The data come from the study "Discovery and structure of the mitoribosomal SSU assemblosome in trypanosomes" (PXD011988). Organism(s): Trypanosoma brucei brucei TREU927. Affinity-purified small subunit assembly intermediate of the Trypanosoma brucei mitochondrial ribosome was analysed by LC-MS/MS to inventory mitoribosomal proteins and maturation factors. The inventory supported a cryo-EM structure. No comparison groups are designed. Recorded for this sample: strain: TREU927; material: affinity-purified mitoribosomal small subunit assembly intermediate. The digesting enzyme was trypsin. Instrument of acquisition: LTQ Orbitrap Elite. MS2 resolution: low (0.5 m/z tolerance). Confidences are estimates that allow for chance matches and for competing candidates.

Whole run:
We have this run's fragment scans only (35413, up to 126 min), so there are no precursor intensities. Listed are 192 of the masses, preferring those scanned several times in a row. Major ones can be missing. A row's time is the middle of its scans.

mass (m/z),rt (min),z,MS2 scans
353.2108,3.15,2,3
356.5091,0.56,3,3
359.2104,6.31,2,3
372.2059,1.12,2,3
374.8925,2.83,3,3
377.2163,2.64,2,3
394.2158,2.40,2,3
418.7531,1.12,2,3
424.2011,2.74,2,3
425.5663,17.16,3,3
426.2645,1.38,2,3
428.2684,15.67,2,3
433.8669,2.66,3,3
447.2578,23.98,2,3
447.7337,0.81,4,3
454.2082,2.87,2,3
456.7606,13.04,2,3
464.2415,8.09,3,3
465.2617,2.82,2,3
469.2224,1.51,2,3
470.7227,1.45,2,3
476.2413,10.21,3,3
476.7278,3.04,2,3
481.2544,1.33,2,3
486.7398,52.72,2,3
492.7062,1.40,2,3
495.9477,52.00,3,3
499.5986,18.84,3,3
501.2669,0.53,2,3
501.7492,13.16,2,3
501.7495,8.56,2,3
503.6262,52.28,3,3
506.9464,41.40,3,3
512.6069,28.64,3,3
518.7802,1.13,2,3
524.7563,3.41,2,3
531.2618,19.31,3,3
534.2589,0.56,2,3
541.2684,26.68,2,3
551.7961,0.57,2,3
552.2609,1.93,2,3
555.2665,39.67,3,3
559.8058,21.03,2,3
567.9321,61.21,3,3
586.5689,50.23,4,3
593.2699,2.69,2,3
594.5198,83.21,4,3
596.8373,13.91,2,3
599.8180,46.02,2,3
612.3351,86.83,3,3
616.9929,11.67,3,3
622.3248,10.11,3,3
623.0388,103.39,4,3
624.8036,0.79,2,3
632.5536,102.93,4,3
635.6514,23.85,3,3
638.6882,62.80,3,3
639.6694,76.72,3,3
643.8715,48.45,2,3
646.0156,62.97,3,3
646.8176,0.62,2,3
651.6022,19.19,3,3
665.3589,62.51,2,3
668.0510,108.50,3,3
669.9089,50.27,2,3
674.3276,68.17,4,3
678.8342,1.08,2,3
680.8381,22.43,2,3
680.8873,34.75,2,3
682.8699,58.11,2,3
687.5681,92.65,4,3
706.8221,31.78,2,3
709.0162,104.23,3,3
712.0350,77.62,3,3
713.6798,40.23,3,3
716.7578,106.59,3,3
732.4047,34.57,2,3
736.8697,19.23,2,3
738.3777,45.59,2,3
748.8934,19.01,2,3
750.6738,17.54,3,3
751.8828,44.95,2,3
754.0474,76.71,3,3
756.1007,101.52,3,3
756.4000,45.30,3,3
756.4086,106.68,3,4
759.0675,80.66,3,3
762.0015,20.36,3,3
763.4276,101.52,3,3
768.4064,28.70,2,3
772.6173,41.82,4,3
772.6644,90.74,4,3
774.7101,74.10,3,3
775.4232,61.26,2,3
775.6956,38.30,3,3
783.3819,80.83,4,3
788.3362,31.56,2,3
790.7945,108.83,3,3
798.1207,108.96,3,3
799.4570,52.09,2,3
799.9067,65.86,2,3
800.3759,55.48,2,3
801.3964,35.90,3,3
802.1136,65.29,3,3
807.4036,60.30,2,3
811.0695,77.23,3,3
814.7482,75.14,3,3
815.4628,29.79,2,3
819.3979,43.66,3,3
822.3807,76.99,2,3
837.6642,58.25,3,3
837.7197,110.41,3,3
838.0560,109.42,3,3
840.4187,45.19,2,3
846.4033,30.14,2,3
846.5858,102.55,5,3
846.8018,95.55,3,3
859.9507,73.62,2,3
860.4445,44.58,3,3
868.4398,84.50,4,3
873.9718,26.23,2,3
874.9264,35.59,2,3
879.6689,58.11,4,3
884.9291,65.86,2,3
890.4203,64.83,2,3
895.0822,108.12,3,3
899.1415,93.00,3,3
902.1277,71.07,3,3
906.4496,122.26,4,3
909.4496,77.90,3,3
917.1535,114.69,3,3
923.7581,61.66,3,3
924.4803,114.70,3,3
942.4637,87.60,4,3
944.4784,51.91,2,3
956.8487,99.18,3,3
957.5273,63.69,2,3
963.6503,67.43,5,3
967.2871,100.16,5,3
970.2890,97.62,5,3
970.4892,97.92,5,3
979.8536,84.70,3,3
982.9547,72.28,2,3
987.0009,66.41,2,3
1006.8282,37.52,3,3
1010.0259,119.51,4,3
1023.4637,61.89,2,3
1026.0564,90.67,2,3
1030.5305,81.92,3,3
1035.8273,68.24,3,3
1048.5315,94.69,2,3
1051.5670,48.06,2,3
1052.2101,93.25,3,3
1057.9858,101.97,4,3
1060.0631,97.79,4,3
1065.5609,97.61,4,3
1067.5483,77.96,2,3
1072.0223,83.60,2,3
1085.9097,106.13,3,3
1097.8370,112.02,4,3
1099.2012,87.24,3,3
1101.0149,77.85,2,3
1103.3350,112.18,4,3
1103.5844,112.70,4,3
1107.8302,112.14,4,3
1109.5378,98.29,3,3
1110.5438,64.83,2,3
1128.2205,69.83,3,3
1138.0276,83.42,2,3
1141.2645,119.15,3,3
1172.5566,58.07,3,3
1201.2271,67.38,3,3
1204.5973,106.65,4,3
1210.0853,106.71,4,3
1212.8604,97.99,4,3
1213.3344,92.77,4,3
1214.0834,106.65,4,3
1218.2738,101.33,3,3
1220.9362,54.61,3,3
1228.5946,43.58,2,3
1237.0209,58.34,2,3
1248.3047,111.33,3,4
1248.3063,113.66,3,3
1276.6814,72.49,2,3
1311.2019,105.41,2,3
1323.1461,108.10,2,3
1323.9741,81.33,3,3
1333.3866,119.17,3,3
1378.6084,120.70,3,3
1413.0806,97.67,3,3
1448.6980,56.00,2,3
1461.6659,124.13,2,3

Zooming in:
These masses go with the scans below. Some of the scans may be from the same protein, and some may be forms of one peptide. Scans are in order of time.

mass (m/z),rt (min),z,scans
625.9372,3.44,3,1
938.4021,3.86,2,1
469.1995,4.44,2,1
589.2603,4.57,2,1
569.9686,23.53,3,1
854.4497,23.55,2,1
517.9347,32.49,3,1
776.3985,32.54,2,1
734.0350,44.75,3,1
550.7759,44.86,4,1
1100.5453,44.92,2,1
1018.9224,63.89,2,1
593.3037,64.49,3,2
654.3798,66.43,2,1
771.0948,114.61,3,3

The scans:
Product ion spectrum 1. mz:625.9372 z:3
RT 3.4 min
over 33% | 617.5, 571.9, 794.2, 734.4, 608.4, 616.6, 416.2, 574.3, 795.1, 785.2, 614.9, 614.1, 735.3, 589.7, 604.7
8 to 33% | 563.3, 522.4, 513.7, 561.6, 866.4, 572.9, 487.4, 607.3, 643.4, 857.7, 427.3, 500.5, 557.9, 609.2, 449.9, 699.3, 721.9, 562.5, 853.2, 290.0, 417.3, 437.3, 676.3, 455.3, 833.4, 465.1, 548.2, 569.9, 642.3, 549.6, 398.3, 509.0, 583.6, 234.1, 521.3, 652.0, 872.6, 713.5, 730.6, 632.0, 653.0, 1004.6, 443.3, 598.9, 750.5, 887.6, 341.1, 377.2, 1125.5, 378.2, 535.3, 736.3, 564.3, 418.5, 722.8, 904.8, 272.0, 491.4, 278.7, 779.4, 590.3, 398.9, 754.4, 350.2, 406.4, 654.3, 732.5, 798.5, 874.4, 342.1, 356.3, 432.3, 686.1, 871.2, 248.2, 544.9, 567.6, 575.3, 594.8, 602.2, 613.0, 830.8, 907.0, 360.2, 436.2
Ions assigned: 416.2 [y4], 487.4 [y5 +A], 574.3 [y6 +S], 734.4 [y7 +C[+57.0215]], 833.4 [y8 +V], 589.7 [y12 2+], 750.5 [y15 2+ +GHK], 794.2 [y16 2+ +S], 290.0 [b2 +C[+57.0215]E], 377.2 [b3 +S], 699.3 [b6 +GHK], 522.4 [b10 2+], 571.9 [b11 2+ +V], 652.0 [b12 2+ +C[+57.0215]], 779.4 [b15 2+ +SAP], 436.2 [b8 2+ or y13 3+], 721.9 [y14 2+ or b14-H2O 2+], 417.3 [y4 isotope], 575.3 [y6 isotope], 735.3 [y7 isotope]
Matches:
- C[+57.0215]ESGHKGDTAVC[+57.0215]SAPGDK	99%
From: Uncharacterized protein (Tb04.1D20.370, Q57Y20)

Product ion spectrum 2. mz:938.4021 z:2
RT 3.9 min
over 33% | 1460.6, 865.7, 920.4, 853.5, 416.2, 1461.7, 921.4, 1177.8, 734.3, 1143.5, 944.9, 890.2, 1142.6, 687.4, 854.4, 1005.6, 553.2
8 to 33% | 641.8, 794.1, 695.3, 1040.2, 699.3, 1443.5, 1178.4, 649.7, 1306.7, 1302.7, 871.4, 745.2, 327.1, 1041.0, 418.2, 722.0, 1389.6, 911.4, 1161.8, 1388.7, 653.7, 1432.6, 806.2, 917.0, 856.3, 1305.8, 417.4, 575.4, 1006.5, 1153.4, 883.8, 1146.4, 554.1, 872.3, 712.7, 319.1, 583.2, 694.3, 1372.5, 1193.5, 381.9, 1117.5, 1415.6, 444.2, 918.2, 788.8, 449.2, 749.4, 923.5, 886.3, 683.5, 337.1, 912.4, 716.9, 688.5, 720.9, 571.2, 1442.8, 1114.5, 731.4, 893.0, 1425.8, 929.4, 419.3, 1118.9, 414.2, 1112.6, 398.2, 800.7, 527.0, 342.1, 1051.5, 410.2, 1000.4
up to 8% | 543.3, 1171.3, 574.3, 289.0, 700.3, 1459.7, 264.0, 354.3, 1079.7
The same neutral mass as scan 1, at another charge and at about the same time. Recurring here: that scan's b6, y4, y6, y7 and y16 2+.
Ions assigned: 319.1 [y3 +GDK], 416.2 [y4 +P], 574.3 [y6 +SA], 734.3 [y7 +C[+57.0215]], 1005.6 [y10 +TAV], 1442.8 [y14], 794.1 [y16 2+ +SG], 571.2 [b5], 699.3 [b6 +K], 871.4 [b8 +GD], 1142.6 [b11 +TAV], 1302.7 [b12 +C[+57.0215]], 1389.6 [b13 +S], 695.3 [b13 2+], 1460.6 [b14 +A], 398.2 [y4-H2O], 553.2 [b5-H2O], 1372.5 [b13-NH3], 543.3 [a5], 1114.5 [a11], 1432.6 [a14], 722.0 [y14 2+ or b14-H2O 2+], 929.4 [parent-H2O 2+], 417.4 [y4 isotope], 554.1 [b5-H2O isotope], 700.3 [b6 isotope], 872.3 [b8 isotope], 1006.5 [y10 isotope], 1461.7 [b14 isotope]
Matches:
- C[+57.0215]ESGHKGDTAVC[+57.0215]SAPGDK	99%
From: Uncharacterized protein (Tb04.1D20.370, Q57Y20)

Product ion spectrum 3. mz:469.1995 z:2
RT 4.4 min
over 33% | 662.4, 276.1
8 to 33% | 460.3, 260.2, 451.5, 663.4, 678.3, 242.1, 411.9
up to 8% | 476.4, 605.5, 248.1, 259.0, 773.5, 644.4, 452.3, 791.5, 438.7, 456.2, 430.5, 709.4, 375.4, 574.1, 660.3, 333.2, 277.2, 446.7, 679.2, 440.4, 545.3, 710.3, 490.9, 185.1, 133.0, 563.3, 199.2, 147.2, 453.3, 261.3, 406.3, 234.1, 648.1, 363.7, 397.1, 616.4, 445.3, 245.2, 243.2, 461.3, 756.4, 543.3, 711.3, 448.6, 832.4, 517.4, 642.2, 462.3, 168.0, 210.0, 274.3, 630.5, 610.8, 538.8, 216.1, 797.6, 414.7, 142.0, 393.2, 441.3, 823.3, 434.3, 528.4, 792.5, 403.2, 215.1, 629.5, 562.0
Ions assigned: 147.2 [y1 +K], 260.2 [y2 +I], 375.4 [y3 +D], 476.4 [y4 +T], 605.5 [y5 +E], 662.4 [y6 +G], 411.9 [y7 2+ +C[+57.0215]], 276.1 [b2 +DC[+57.0215]], 333.2 [b3 +G], 563.3 [b5 +ET], 678.3 [b6 +D], 791.5 [b7 +I], 242.1 [y2-H2O], 644.4 [y6-H2O], 545.3 [b5-H2O], 660.3 [b6-H2O], 773.5 [b7-H2O], 248.1 [a2], 460.3 [parent-H2O 2+], 663.4 [y6 isotope], 679.2 [b6 isotope], 792.5 [b7 isotope]
Matches:
- DC[+57.0215]GETDIK	99%
From: Uncharacterized protein (Tb04.1D20.370, Q57Y20)

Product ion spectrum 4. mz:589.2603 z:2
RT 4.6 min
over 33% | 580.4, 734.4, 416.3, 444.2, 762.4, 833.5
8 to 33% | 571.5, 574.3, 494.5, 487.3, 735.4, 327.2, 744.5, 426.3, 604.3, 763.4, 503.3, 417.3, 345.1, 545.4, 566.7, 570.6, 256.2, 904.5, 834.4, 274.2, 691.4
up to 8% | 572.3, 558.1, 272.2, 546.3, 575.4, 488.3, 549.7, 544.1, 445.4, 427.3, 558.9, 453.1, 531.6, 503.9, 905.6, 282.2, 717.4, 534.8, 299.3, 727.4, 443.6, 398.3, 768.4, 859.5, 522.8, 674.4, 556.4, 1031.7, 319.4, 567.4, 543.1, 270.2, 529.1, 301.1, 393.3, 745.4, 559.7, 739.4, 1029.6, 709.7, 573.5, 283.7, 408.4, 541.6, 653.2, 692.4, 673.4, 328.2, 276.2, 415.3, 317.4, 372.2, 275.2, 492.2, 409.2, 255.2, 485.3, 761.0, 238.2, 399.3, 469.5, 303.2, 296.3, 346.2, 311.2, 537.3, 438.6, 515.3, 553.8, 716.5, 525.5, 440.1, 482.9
Relative to scan 2, the neutral mass is about 698.28 Da lighter. The peaks in common include that scan's y4, y6 and y7. Moved by the same mass: scan 2's b11 to 444.2 (b5 here), b12 to 604.3 (b6 here), b13 to 691.4 (b7 here), b14 to 762.4 (b8 here).
Ions assigned: 416.3 [y4], 487.3 [y5 +A], 574.3 [y6 +S], 734.4 [y7 +C[+57.0215]], 833.5 [y8 +V], 904.5 [y9 +A], 503.3 [y10 2+ +T], 274.2 [b3 +GDT], 345.1 [b4 +A], 444.2 [b5 +V], 604.3 [b6 +C[+57.0215]], 691.4 [b7 +S], 762.4 [b8 +A], 859.5 [b9 +P], 398.3 [y4-H2O], 556.4 [y6-H2O], 494.5 [y10-H2O 2+], 256.2 [b3-H2O], 327.2 [b4-H2O], 426.3 [b5-H2O], 580.4 [parent-H2O 2+], 445.4 [b5 isotope], 488.3 [y5 isotope], 575.4 [y6 isotope], 692.4 [b7 isotope], 735.4 [y7 isotope], 763.4 [b8 isotope], 834.4 [y8 isotope], 905.6 [y9 isotope]
Matches:
- GDTAVC[+57.0215]SAPGDK	99%
From: Uncharacterized protein (Tb04.1D20.370, Q57Y20)

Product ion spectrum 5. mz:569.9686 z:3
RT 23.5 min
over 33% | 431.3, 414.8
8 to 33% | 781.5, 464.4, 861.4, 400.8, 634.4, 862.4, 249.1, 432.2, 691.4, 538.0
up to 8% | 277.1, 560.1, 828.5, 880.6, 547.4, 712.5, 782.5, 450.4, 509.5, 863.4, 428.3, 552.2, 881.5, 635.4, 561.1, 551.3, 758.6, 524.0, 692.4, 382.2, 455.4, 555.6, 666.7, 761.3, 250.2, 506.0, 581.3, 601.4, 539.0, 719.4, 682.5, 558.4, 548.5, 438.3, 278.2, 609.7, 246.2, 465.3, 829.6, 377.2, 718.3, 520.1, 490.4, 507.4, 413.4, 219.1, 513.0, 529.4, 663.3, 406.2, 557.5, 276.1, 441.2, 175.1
Ions assigned: 547.4 [y5], 781.5 [y7 +FS], 880.6 [y8 +V], 509.5 [y9 2+ +H], 691.4 [b6], 828.5 [b7 +H], 414.8 [b7 2+], 464.4 [b8 2+ +V], 538.0 [y10 2+ or b9 2+], 634.4 [y6 or b5], 548.5 [y5 isotope], 692.4 [b6 isotope], 782.5 [y7 isotope], 829.6 [b7 isotope], 881.5 [y8 isotope]
Matches:
- RNYTVGHVFSGLTTR	99%
From: Uncharacterized protein (Tb04.1D20.370, Q57Y20)

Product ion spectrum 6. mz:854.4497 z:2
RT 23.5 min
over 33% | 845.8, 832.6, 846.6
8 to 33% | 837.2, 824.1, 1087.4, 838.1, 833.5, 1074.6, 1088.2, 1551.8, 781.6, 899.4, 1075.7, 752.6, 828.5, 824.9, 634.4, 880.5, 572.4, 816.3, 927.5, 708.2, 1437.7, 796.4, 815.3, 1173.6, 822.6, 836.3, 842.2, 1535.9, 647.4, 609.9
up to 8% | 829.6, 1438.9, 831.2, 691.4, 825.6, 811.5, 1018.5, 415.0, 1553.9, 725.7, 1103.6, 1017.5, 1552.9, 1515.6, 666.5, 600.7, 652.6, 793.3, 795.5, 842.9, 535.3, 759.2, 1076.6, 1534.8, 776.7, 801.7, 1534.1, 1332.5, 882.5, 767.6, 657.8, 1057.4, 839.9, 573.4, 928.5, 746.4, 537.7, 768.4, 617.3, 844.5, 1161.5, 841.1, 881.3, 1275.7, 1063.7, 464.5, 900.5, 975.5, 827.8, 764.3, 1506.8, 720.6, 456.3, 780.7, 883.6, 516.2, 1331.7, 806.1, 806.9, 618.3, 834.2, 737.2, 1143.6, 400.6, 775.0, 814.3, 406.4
The same neutral mass as scan 5, at another charge and at about the same time. Recurring here: scan 5's b6, b7, y7 and y8.
Ions assigned: 781.6 [y7], 880.5 [y8 +V], 1017.5 [y9 +H], 1173.6 [y11 +VG], 1437.7 [y13 +YT], 1551.8 [y14 +N], 535.3 [b4], 691.4 [b6 +VG], 828.5 [b7 +H], 927.5 [b8 +V], 609.9 [b11 2+ +FSG], 1331.7 [b12 +L], 1534.8 [y14-NH3], 617.3 [b5-NH3], 811.5 [b7-NH3], 1143.6 [b10-H2O], 406.4 [a3], 634.4 [b5 or y6], 1074.6 [y10 or b9], 845.8 [parent-H2O 2+], 829.6 [b7 isotope], 881.3 [y8 isotope], 928.5 [b8 isotope], 1438.9 [y13 isotope], 1552.9 [y14 isotope]
Matches:
- RNYTVGHVFSGLTTR	99%
From: Uncharacterized protein (Tb04.1D20.370, Q57Y20)

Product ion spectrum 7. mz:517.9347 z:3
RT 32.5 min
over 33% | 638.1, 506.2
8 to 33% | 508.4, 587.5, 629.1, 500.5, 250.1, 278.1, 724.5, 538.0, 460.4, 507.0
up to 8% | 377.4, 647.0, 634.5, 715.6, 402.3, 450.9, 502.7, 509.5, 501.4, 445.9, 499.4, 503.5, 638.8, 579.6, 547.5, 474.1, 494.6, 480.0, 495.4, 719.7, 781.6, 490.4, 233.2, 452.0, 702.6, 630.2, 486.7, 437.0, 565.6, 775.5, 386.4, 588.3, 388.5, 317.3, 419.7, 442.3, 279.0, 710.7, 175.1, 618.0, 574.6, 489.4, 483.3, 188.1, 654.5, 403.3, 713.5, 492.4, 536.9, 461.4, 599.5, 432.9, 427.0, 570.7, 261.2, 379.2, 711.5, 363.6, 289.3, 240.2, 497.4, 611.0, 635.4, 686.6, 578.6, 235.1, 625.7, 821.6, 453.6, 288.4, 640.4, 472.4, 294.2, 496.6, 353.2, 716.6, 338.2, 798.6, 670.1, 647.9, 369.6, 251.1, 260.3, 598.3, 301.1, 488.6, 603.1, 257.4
Ions assigned: 377.4 [y3 +TTR], 490.4 [y4 +L], 547.5 [y5 +G], 634.5 [y6 +S], 781.6 [y7 +F], 538.0 [y10 2+ +GHV], 587.5 [y11 2+ +V], 638.1 [y12 2+ +T], 278.1 [b2 +NY], 500.5 [y9-H2O 2+], 629.1 [y12-H2O 2+], 250.1 [a2], 635.4 [y6 isotope]
Matches:
- NYTVGHVFSGLTTR	99%
From: Uncharacterized protein (Tb04.1D20.370, Q57Y20)

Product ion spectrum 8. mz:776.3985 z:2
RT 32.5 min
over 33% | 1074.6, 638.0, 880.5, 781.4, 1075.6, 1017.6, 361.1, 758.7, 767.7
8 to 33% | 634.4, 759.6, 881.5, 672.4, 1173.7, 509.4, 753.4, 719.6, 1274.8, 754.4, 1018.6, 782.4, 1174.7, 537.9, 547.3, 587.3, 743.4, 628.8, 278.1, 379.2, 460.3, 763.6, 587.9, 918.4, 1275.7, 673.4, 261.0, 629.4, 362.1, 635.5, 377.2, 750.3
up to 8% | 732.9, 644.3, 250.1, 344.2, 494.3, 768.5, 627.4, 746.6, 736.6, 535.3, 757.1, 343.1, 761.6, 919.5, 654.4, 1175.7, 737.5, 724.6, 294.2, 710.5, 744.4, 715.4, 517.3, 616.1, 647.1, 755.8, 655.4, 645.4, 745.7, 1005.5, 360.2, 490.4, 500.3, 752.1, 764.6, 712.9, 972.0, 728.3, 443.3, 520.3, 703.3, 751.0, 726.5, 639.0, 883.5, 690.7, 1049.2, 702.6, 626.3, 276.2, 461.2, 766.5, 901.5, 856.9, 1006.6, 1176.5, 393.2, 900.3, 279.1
The same neutral mass as scan 7, at another charge and at about the same time. Shared peaks include that scan's y3, y4, y5, y6, y7, y10 2+, y11 2+ and y12 2+.
Ions assigned: 276.2 [y2 +TR], 377.2 [y3 +T], 490.4 [y4 +L], 547.3 [y5 +G], 634.4 [y6 +S], 781.4 [y7 +F], 880.5 [y8 +V], 1017.6 [y9 +H], 509.4 [y9 2+], 1074.6 [y10 +G], 537.9 [y10 2+], 1173.7 [y11 +V], 587.3 [y11 2+], 1274.8 [y12 +T], 638.0 [y12 2+], 719.6 [y13 2+ +Y], 278.1 [b2 +NY], 379.2 [b3 +T], 535.3 [b5 +VG], 672.4 [b6 +H], 918.4 [b8 +VF], 1005.5 [b9 +S], 360.2 [y3-NH3], 261.0 [b2-NH3], 361.1 [b3-H2O], 517.3 [b5-H2O], 654.4 [b6-H2O], 753.4 [b7-H2O], 250.1 [a2], 644.3 [a6], 743.4 [a7], 767.7 [parent-H2O 2+], 635.5 [y6 isotope], 673.4 [b6 isotope], 782.4 [y7 isotope], 881.5 [y8 isotope], 919.5 [b8 isotope], 1006.6 [b9 isotope], 1018.6 [y9 isotope], 1075.6 [y10 isotope], 1174.7 [y11 isotope], 1275.7 [y12 isotope]
Matches:
- NYTVGHVFSGLTTR	99%
From: Uncharacterized protein (Tb04.1D20.370, Q57Y20)

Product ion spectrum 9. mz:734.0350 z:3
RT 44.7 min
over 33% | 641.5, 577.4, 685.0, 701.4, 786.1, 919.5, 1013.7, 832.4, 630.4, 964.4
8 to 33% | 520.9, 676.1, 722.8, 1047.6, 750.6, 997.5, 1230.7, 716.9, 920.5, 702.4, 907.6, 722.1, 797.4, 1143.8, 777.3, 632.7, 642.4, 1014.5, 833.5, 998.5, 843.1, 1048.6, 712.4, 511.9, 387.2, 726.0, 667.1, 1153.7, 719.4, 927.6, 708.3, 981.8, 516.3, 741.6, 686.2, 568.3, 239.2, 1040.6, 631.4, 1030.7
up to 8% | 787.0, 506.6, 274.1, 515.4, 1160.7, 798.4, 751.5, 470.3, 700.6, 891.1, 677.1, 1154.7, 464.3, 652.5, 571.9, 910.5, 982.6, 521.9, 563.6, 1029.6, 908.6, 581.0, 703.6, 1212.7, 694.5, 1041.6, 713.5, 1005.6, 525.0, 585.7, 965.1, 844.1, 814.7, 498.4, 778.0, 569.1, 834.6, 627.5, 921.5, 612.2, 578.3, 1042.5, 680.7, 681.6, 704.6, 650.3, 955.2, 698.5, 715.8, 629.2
Ions assigned: 274.1 [y2 +VR], 387.2 [y3 +I], 516.3 [y4 +E], 630.4 [y5 +N], 701.4 [y6 +A], 832.4 [y7 +M], 919.5 [y8 +S], 1047.6 [y9 +Q], 1160.7 [y10 +L], 581.0 [y10 2+], 927.6 [b8], 1040.6 [b9 +L], 520.9 [b9 2+], 1153.7 [b10 +L], 577.4 [b10 2+], 641.5 [b11 2+ +Q], 685.0 [b12 2+ +S], 750.6 [b13 2+ +M], 786.1 [b14 2+ +A], 843.1 [b15 2+ +N], 907.6 [b16 2+ +E], 964.4 [b17 2+ +I], 1013.7 [b18 2+ +V], 498.4 [y4-H2O], 712.4 [b6-NH3], 511.9 [b9-H2O 2+], 568.3 [b10-H2O 2+], 741.6 [b13-H2O 2+], 676.1 [b12-H2O 2+ or b18 3+], 631.4 [y5 isotope], 702.4 [y6 isotope], 713.5 [b6-NH3 isotope], 833.5 [y7 isotope], 920.5 [y8 isotope], 1041.6 [b9 isotope], 1048.6 [y9 isotope], 1154.7 [b10 isotope]
Matches:
- KTHC[+57.0215]DSPTLLQSMANEIVR	99%
From: Uncharacterized protein (Tb04.1D20.370, Q57Y20)

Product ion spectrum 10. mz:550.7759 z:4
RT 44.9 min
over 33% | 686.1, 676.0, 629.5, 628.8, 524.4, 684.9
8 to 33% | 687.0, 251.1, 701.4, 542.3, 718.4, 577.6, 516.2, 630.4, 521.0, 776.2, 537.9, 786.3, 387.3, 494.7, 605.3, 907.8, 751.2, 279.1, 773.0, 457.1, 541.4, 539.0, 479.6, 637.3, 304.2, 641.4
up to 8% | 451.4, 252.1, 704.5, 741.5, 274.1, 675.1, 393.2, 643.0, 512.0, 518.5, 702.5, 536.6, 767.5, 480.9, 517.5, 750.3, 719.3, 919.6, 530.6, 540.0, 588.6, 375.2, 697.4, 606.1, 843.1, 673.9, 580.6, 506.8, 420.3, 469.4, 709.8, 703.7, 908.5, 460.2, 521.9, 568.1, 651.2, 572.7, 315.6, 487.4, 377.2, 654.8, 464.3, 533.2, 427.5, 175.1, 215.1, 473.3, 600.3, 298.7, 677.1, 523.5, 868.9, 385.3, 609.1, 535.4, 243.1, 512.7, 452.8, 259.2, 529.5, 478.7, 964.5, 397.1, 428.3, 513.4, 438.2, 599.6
The same neutral mass as scan 9, in a different charge state and at about the same time. Recurring here: that scan's b12 2+, b14 2+, b16 2+, y2, y3, y4, y6 and y8.
Ions assigned: 175.1 [y1 +R], 274.1 [y2 +V], 387.3 [y3 +I], 516.2 [y4 +E], 701.4 [y6 +AN], 919.6 [y8 +SM], 524.4 [y9 2+ +Q], 637.3 [y11 2+ +LL], 521.0 [b9 2+], 577.6 [b10 2+ +L], 641.4 [b11 2+ +Q], 684.9 [b12 2+ +S], 457.1 [b12 3+], 786.3 [b14 2+ +MA], 907.8 [b16 2+ +NE], 605.3 [b16 3+], 676.0 [b18 3+ or b12-H2O 2+], 702.5 [y6 isotope]
Matches:
- KTHC[+57.0215]DSPTLLQSMANEIVR	99%
From: Uncharacterized protein (Tb04.1D20.370, Q57Y20)

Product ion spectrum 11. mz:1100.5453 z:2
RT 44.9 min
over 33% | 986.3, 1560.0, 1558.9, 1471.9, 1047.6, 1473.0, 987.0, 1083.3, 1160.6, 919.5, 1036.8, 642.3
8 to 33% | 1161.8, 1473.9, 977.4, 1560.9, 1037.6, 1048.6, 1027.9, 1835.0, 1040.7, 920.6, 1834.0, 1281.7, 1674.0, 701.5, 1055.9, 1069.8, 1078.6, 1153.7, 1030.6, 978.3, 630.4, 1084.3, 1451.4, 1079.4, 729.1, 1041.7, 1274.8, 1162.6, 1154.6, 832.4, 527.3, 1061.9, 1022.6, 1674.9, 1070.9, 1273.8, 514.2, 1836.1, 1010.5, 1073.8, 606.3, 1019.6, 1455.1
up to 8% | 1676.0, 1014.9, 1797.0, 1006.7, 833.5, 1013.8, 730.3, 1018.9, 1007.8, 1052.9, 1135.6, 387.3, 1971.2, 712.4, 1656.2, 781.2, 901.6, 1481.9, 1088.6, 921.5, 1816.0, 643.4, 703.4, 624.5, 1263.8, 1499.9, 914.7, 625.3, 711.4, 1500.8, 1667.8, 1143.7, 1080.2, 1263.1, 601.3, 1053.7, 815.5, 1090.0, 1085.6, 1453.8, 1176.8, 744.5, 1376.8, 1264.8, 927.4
Same neutral mass as scan 10, at another charge and at about the same time. The peaks in common include scan 10's y3, y6 and y8.
Ions assigned: 387.3 [y3 +IVR], 630.4 [y5 +NE], 701.5 [y6 +A], 832.4 [y7 +M], 919.5 [y8 +S], 1047.6 [y9 +Q], 1160.6 [y10 +L], 1273.8 [y11 +L], 1471.9 [y13 +PT], 1558.9 [y14 +S], 1674.0 [y15 +D], 1834.0 [y16 +C[+57.0215]], 986.3 [y17 2+ +H], 1036.8 [y18 2+ +T], 527.3 [b4], 642.3 [b5 +D], 927.4 [b8 +SPT], 1153.7 [b10 +LL], 1281.7 [b11 +Q], 1499.9 [b13 +SM], 815.5 [y7-NH3], 901.6 [y8-H2O], 1030.6 [y9-NH3], 1143.7 [y10-NH3], 1453.8 [y13-H2O], 1816.0 [y16-H2O], 711.4 [b6-H2O], 712.4 [b6-NH3], 1022.6 [b9-H2O], 1135.6 [b10-H2O], 1263.8 [b11-H2O], 1481.9 [b13-H2O], 1667.8 [b15-NH3], 643.4 [b5 isotope], 833.5 [y7 isotope], 920.6 [y8 isotope], 1048.6 [y9 isotope], 1154.6 [b10 isotope], 1161.8 [y10 isotope], 1473.0 [y13 isotope], 1500.8 [b13 isotope], 1560.0 [y14 isotope], 1674.9 [y15 isotope], 1835.0 [y16 isotope]
Matches:
- KTHC[+57.0215]DSPTLLQSMANEIVR	99%
From: Uncharacterized protein (Tb04.1D20.370, Q57Y20)

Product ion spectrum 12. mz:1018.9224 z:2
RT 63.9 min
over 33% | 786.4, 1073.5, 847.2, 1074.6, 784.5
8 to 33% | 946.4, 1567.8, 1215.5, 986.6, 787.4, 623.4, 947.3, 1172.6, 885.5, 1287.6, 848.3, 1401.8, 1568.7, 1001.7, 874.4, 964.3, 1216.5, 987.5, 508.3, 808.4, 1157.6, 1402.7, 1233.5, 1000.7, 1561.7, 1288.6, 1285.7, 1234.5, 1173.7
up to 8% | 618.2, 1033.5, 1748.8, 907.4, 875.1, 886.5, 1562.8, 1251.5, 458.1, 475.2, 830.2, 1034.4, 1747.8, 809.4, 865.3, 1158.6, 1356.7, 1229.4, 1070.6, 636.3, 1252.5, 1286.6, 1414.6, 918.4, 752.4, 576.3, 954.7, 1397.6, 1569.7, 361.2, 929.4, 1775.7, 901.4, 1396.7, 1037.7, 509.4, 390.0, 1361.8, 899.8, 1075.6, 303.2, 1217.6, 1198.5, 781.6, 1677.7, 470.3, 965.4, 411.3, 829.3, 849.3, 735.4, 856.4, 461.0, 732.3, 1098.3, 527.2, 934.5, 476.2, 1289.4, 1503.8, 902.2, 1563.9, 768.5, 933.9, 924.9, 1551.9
Ions assigned: 361.2 [y3 +VDK], 508.3 [y4 +F], 623.4 [y5 +D], 786.4 [y6 +Y], 885.5 [y7 +V], 986.6 [y8 +T], 1073.5 [y9 +S], 1172.6 [y10 +V], 1287.6 [y11 +D], 1401.8 [y12 +N], 1561.7 [y13 +C[+57.0215]], 874.4 [y14 2+ +W], 476.2 [b3 +EC[+57.0215]W], 636.3 [b4 +C[+57.0215]], 865.3 [b6 +ND], 964.3 [b7 +V], 1251.5 [b10 +STV], 1414.6 [b11 +Y], 1775.7 [b14 +DFV], 458.1 [b3-H2O], 618.2 [b4-H2O], 732.3 [b5-H2O], 847.2 [b6-H2O], 946.4 [b7-H2O], 1033.5 [b8-H2O], 1233.5 [b10-H2O], 1396.7 [b11-H2O], 1397.6 [b11-NH3], 509.4 [y4 isotope], 787.4 [y6 isotope], 886.5 [y7 isotope], 965.4 [b7 isotope], 987.5 [y8 isotope], 1074.6 [y9 isotope], 1173.7 [y10 isotope], 1234.5 [b10-H2O isotope], 1252.5 [b10 isotope], 1288.6 [y11 isotope], 1402.7 [y12 isotope], 1562.8 [y13 isotope]
Matches:
- EC[+57.0215]WC[+57.0215]NDVSTVYDFVDK	99%
From: Uncharacterized protein (Tb04.1D20.370, Q57Y20)

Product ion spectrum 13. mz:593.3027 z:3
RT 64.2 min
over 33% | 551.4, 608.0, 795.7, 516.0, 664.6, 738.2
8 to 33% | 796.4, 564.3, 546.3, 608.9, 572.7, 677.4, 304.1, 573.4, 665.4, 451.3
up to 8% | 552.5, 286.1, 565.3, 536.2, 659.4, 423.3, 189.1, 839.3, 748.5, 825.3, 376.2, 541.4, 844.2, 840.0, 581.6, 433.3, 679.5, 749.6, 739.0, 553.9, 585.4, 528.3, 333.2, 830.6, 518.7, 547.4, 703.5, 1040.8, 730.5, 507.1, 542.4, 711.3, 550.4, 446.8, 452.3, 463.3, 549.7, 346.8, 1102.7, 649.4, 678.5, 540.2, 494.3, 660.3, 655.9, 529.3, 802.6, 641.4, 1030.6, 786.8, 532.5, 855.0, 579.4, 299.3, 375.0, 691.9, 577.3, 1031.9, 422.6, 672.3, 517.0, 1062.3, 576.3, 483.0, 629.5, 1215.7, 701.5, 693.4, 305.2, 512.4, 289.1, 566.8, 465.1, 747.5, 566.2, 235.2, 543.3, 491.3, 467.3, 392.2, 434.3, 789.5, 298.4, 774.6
Ions assigned: 703.5 [y5], 516.0 [y8 2+ +PMV], 551.4 [y9 2+ +A], 608.0 [y10 2+ +L], 664.6 [y11 2+ +L], 738.2 [y12 2+ +F], 795.7 [y13 2+ +D], 189.1 [b2 +TS], 304.1 [b3 +D], 451.3 [b4 +F], 564.3 [b5 +L], 677.4 [b6 +L], 748.5 [b7 +A], 286.1 [b3-H2O], 546.3 [b5-H2O], 659.4 [b6-H2O], 730.5 [b7-H2O], 679.5 [b12-H2O 2+], 452.3 [b4 isotope], 547.4 [b5-H2O isotope], 565.3 [b5 isotope], 660.3 [b6-H2O isotope], 678.5 [b6 isotope]
Matches:
- TSDFLLAPMVHYLDR	99%
From: Uncharacterized protein (Tb04.1D20.370, Q57Y20)

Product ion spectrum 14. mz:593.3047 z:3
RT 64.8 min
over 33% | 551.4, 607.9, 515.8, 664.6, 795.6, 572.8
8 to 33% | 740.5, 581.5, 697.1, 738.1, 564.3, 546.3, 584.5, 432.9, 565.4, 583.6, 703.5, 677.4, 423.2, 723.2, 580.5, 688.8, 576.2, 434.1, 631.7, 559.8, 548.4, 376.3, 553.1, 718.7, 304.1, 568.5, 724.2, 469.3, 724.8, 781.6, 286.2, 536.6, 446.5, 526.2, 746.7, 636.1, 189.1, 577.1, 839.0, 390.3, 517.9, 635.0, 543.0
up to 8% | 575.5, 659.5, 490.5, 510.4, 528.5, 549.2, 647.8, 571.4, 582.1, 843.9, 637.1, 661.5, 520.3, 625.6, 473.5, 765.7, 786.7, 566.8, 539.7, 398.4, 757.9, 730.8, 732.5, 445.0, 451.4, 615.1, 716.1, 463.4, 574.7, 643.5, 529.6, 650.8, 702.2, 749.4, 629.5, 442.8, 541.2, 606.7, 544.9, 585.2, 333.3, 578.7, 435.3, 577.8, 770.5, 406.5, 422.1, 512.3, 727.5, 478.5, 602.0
Same precursor as scan 13. Shared peaks include that scan's b6, y5, y8 2+, y9 2+, y10 2+, y11 2+, y12 2+ and y13 2+.
Ions assigned: 703.5 [y5], 515.8 [y8 2+ +PMV], 551.4 [y9 2+ +A], 607.9 [y10 2+ +L], 664.6 [y11 2+ +L], 738.1 [y12 2+ +F], 795.6 [y13 2+ +D], 839.0 [y14 2+ +S], 189.1 [b2 +TS], 304.1 [b3 +D], 451.4 [b4 +F], 564.3 [b5 +L], 677.4 [b6 +L], 286.2 [b3-H2O], 546.3 [b5-H2O], 423.2 [b8 2+ or a4]
Matches:
- TSDFLLAPMVHYLDR	99%
From: Uncharacterized protein (Tb04.1D20.370, Q57Y20)

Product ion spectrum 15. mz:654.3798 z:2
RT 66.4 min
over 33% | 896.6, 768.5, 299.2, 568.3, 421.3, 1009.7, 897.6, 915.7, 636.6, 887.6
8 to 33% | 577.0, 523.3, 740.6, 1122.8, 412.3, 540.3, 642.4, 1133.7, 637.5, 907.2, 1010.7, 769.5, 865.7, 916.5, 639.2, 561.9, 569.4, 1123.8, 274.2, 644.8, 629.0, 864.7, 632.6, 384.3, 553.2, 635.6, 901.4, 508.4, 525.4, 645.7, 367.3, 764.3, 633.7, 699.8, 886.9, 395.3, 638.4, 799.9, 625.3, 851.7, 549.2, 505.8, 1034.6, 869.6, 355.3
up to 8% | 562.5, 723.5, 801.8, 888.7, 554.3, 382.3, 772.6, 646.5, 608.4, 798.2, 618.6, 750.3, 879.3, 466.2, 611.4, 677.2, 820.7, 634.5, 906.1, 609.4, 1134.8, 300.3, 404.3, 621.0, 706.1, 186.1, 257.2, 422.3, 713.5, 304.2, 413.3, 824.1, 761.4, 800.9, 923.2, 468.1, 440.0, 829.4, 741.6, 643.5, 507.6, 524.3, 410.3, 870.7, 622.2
Ions assigned: 274.2 [y2 +VR], 421.3 [y3 +F], 568.3 [y4 +F], 768.5 [y6 +LS], 896.6 [y7 +Q], 1009.7 [y8 +L], 1122.8 [y9 +L], 561.9 [y9 2+], 186.1 [b2 +GQ], 299.2 [b3 +L], 412.3 [b4 +L], 540.3 [b5 +Q], 740.6 [b7 +LS], 887.6 [b8 +F], 1034.6 [b9 +F], 1133.7 [b10 +V], 257.2 [y2-NH3], 404.3 [y3-NH3], 395.3 [b4-NH3], 523.3 [b5-NH3], 635.6 [b6-H2O], 723.5 [b7-NH3], 869.6 [b8-H2O], 384.3 [a4], 413.3 [b4 isotope], 422.3 [y3 isotope], 524.3 [b5-NH3 isotope], 569.4 [y4 isotope], 741.6 [b7 isotope], 769.5 [y6 isotope], 888.7 [b8 isotope], 897.6 [y7 isotope], 1010.7 [y8 isotope], 1123.8 [y9 isotope], 1134.8 [b10 isotope]
Matches:
- GQLLQLSFFVR	99%
From: Uncharacterized protein (Tb04.1D20.370, Q57Y20)

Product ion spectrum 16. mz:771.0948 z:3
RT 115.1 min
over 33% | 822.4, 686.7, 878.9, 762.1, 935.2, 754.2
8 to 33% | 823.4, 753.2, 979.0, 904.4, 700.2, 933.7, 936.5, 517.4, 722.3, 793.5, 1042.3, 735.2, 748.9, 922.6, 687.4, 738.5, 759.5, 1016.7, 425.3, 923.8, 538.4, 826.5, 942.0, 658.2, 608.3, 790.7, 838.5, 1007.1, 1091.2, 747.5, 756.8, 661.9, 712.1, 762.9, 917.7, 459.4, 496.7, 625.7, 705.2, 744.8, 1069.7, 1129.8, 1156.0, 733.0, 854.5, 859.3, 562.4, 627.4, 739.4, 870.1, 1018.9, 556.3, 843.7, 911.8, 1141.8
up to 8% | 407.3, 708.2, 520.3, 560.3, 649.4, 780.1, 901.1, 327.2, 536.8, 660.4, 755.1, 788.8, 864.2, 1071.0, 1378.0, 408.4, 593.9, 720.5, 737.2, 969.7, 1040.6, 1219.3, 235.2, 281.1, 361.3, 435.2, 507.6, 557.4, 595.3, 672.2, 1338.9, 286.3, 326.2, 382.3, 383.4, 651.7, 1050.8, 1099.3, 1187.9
Ions assigned: 517.4 [y5], 536.8 [y10 2+], 658.2 [y12 2+ +EL], 686.7 [y13 2+ +G], 822.4 [y16 2+ +SIA], 878.9 [y17 2+ +L], 935.2 [y18 2+ +L], 556.3 [b5], 933.7 [b18 2+], 425.3 [b4-H2O], 738.5 [b7-H2O], 922.6 [b9-H2O], 722.3 [y14 2+ or y21-H2O 3+], 739.4 [b7-H2O isotope]
Matches:
- ELLSLLSIAGELGVDFHASLAR	98%
From: Uncharacterized protein (Tb04.1D20.370, Q57Y20)

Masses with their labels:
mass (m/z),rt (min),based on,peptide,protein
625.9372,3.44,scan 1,C[+57.0215]ESGHKGDTAVC[+57.0215]SAPGDK,Tb04.1D20.370
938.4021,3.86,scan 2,C[+57.0215]ESGHKGDTAVC[+57.0215]SAPGDK,Tb04.1D20.370
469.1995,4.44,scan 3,DC[+57.0215]GETDIK,Tb04.1D20.370
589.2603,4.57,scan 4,GDTAVC[+57.0215]SAPGDK,Tb04.1D20.370
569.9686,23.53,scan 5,RNYTVGHVFSGLTTR,Tb04.1D20.370
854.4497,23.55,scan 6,RNYTVGHVFSGLTTR,Tb04.1D20.370
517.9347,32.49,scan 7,NYTVGHVFSGLTTR,Tb04.1D20.370
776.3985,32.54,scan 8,NYTVGHVFSGLTTR,Tb04.1D20.370
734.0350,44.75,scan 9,KTHC[+57.0215]DSPTLLQSMANEIVR,Tb04.1D20.370
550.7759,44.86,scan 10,KTHC[+57.0215]DSPTLLQSMANEIVR,Tb04.1D20.370
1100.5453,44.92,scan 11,KTHC[+57.0215]DSPTLLQSMANEIVR,Tb04.1D20.370
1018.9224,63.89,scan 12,EC[+57.0215]WC[+57.0215]NDVSTVYDFVDK,Tb04.1D20.370
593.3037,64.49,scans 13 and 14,TSDFLLAPMVHYLDR,Tb04.1D20.370
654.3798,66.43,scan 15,GQLLQLSFFVR,Tb04.1D20.370
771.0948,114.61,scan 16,ELLSLLSIAGELGVDFHASLAR,Tb04.1D20.370

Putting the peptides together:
- Scans 1, 2, 3, 4, 5, 6, 7, 8, 9, 10, 11, 12, 13, 14, 15 and 16: 10 peptides of Uncharacterized protein (Tb04.1D20.370, Q57Y20). These scans cover residues 354-371, 374-381, 396-410, 422-437 and 480-546 of its 915 residues.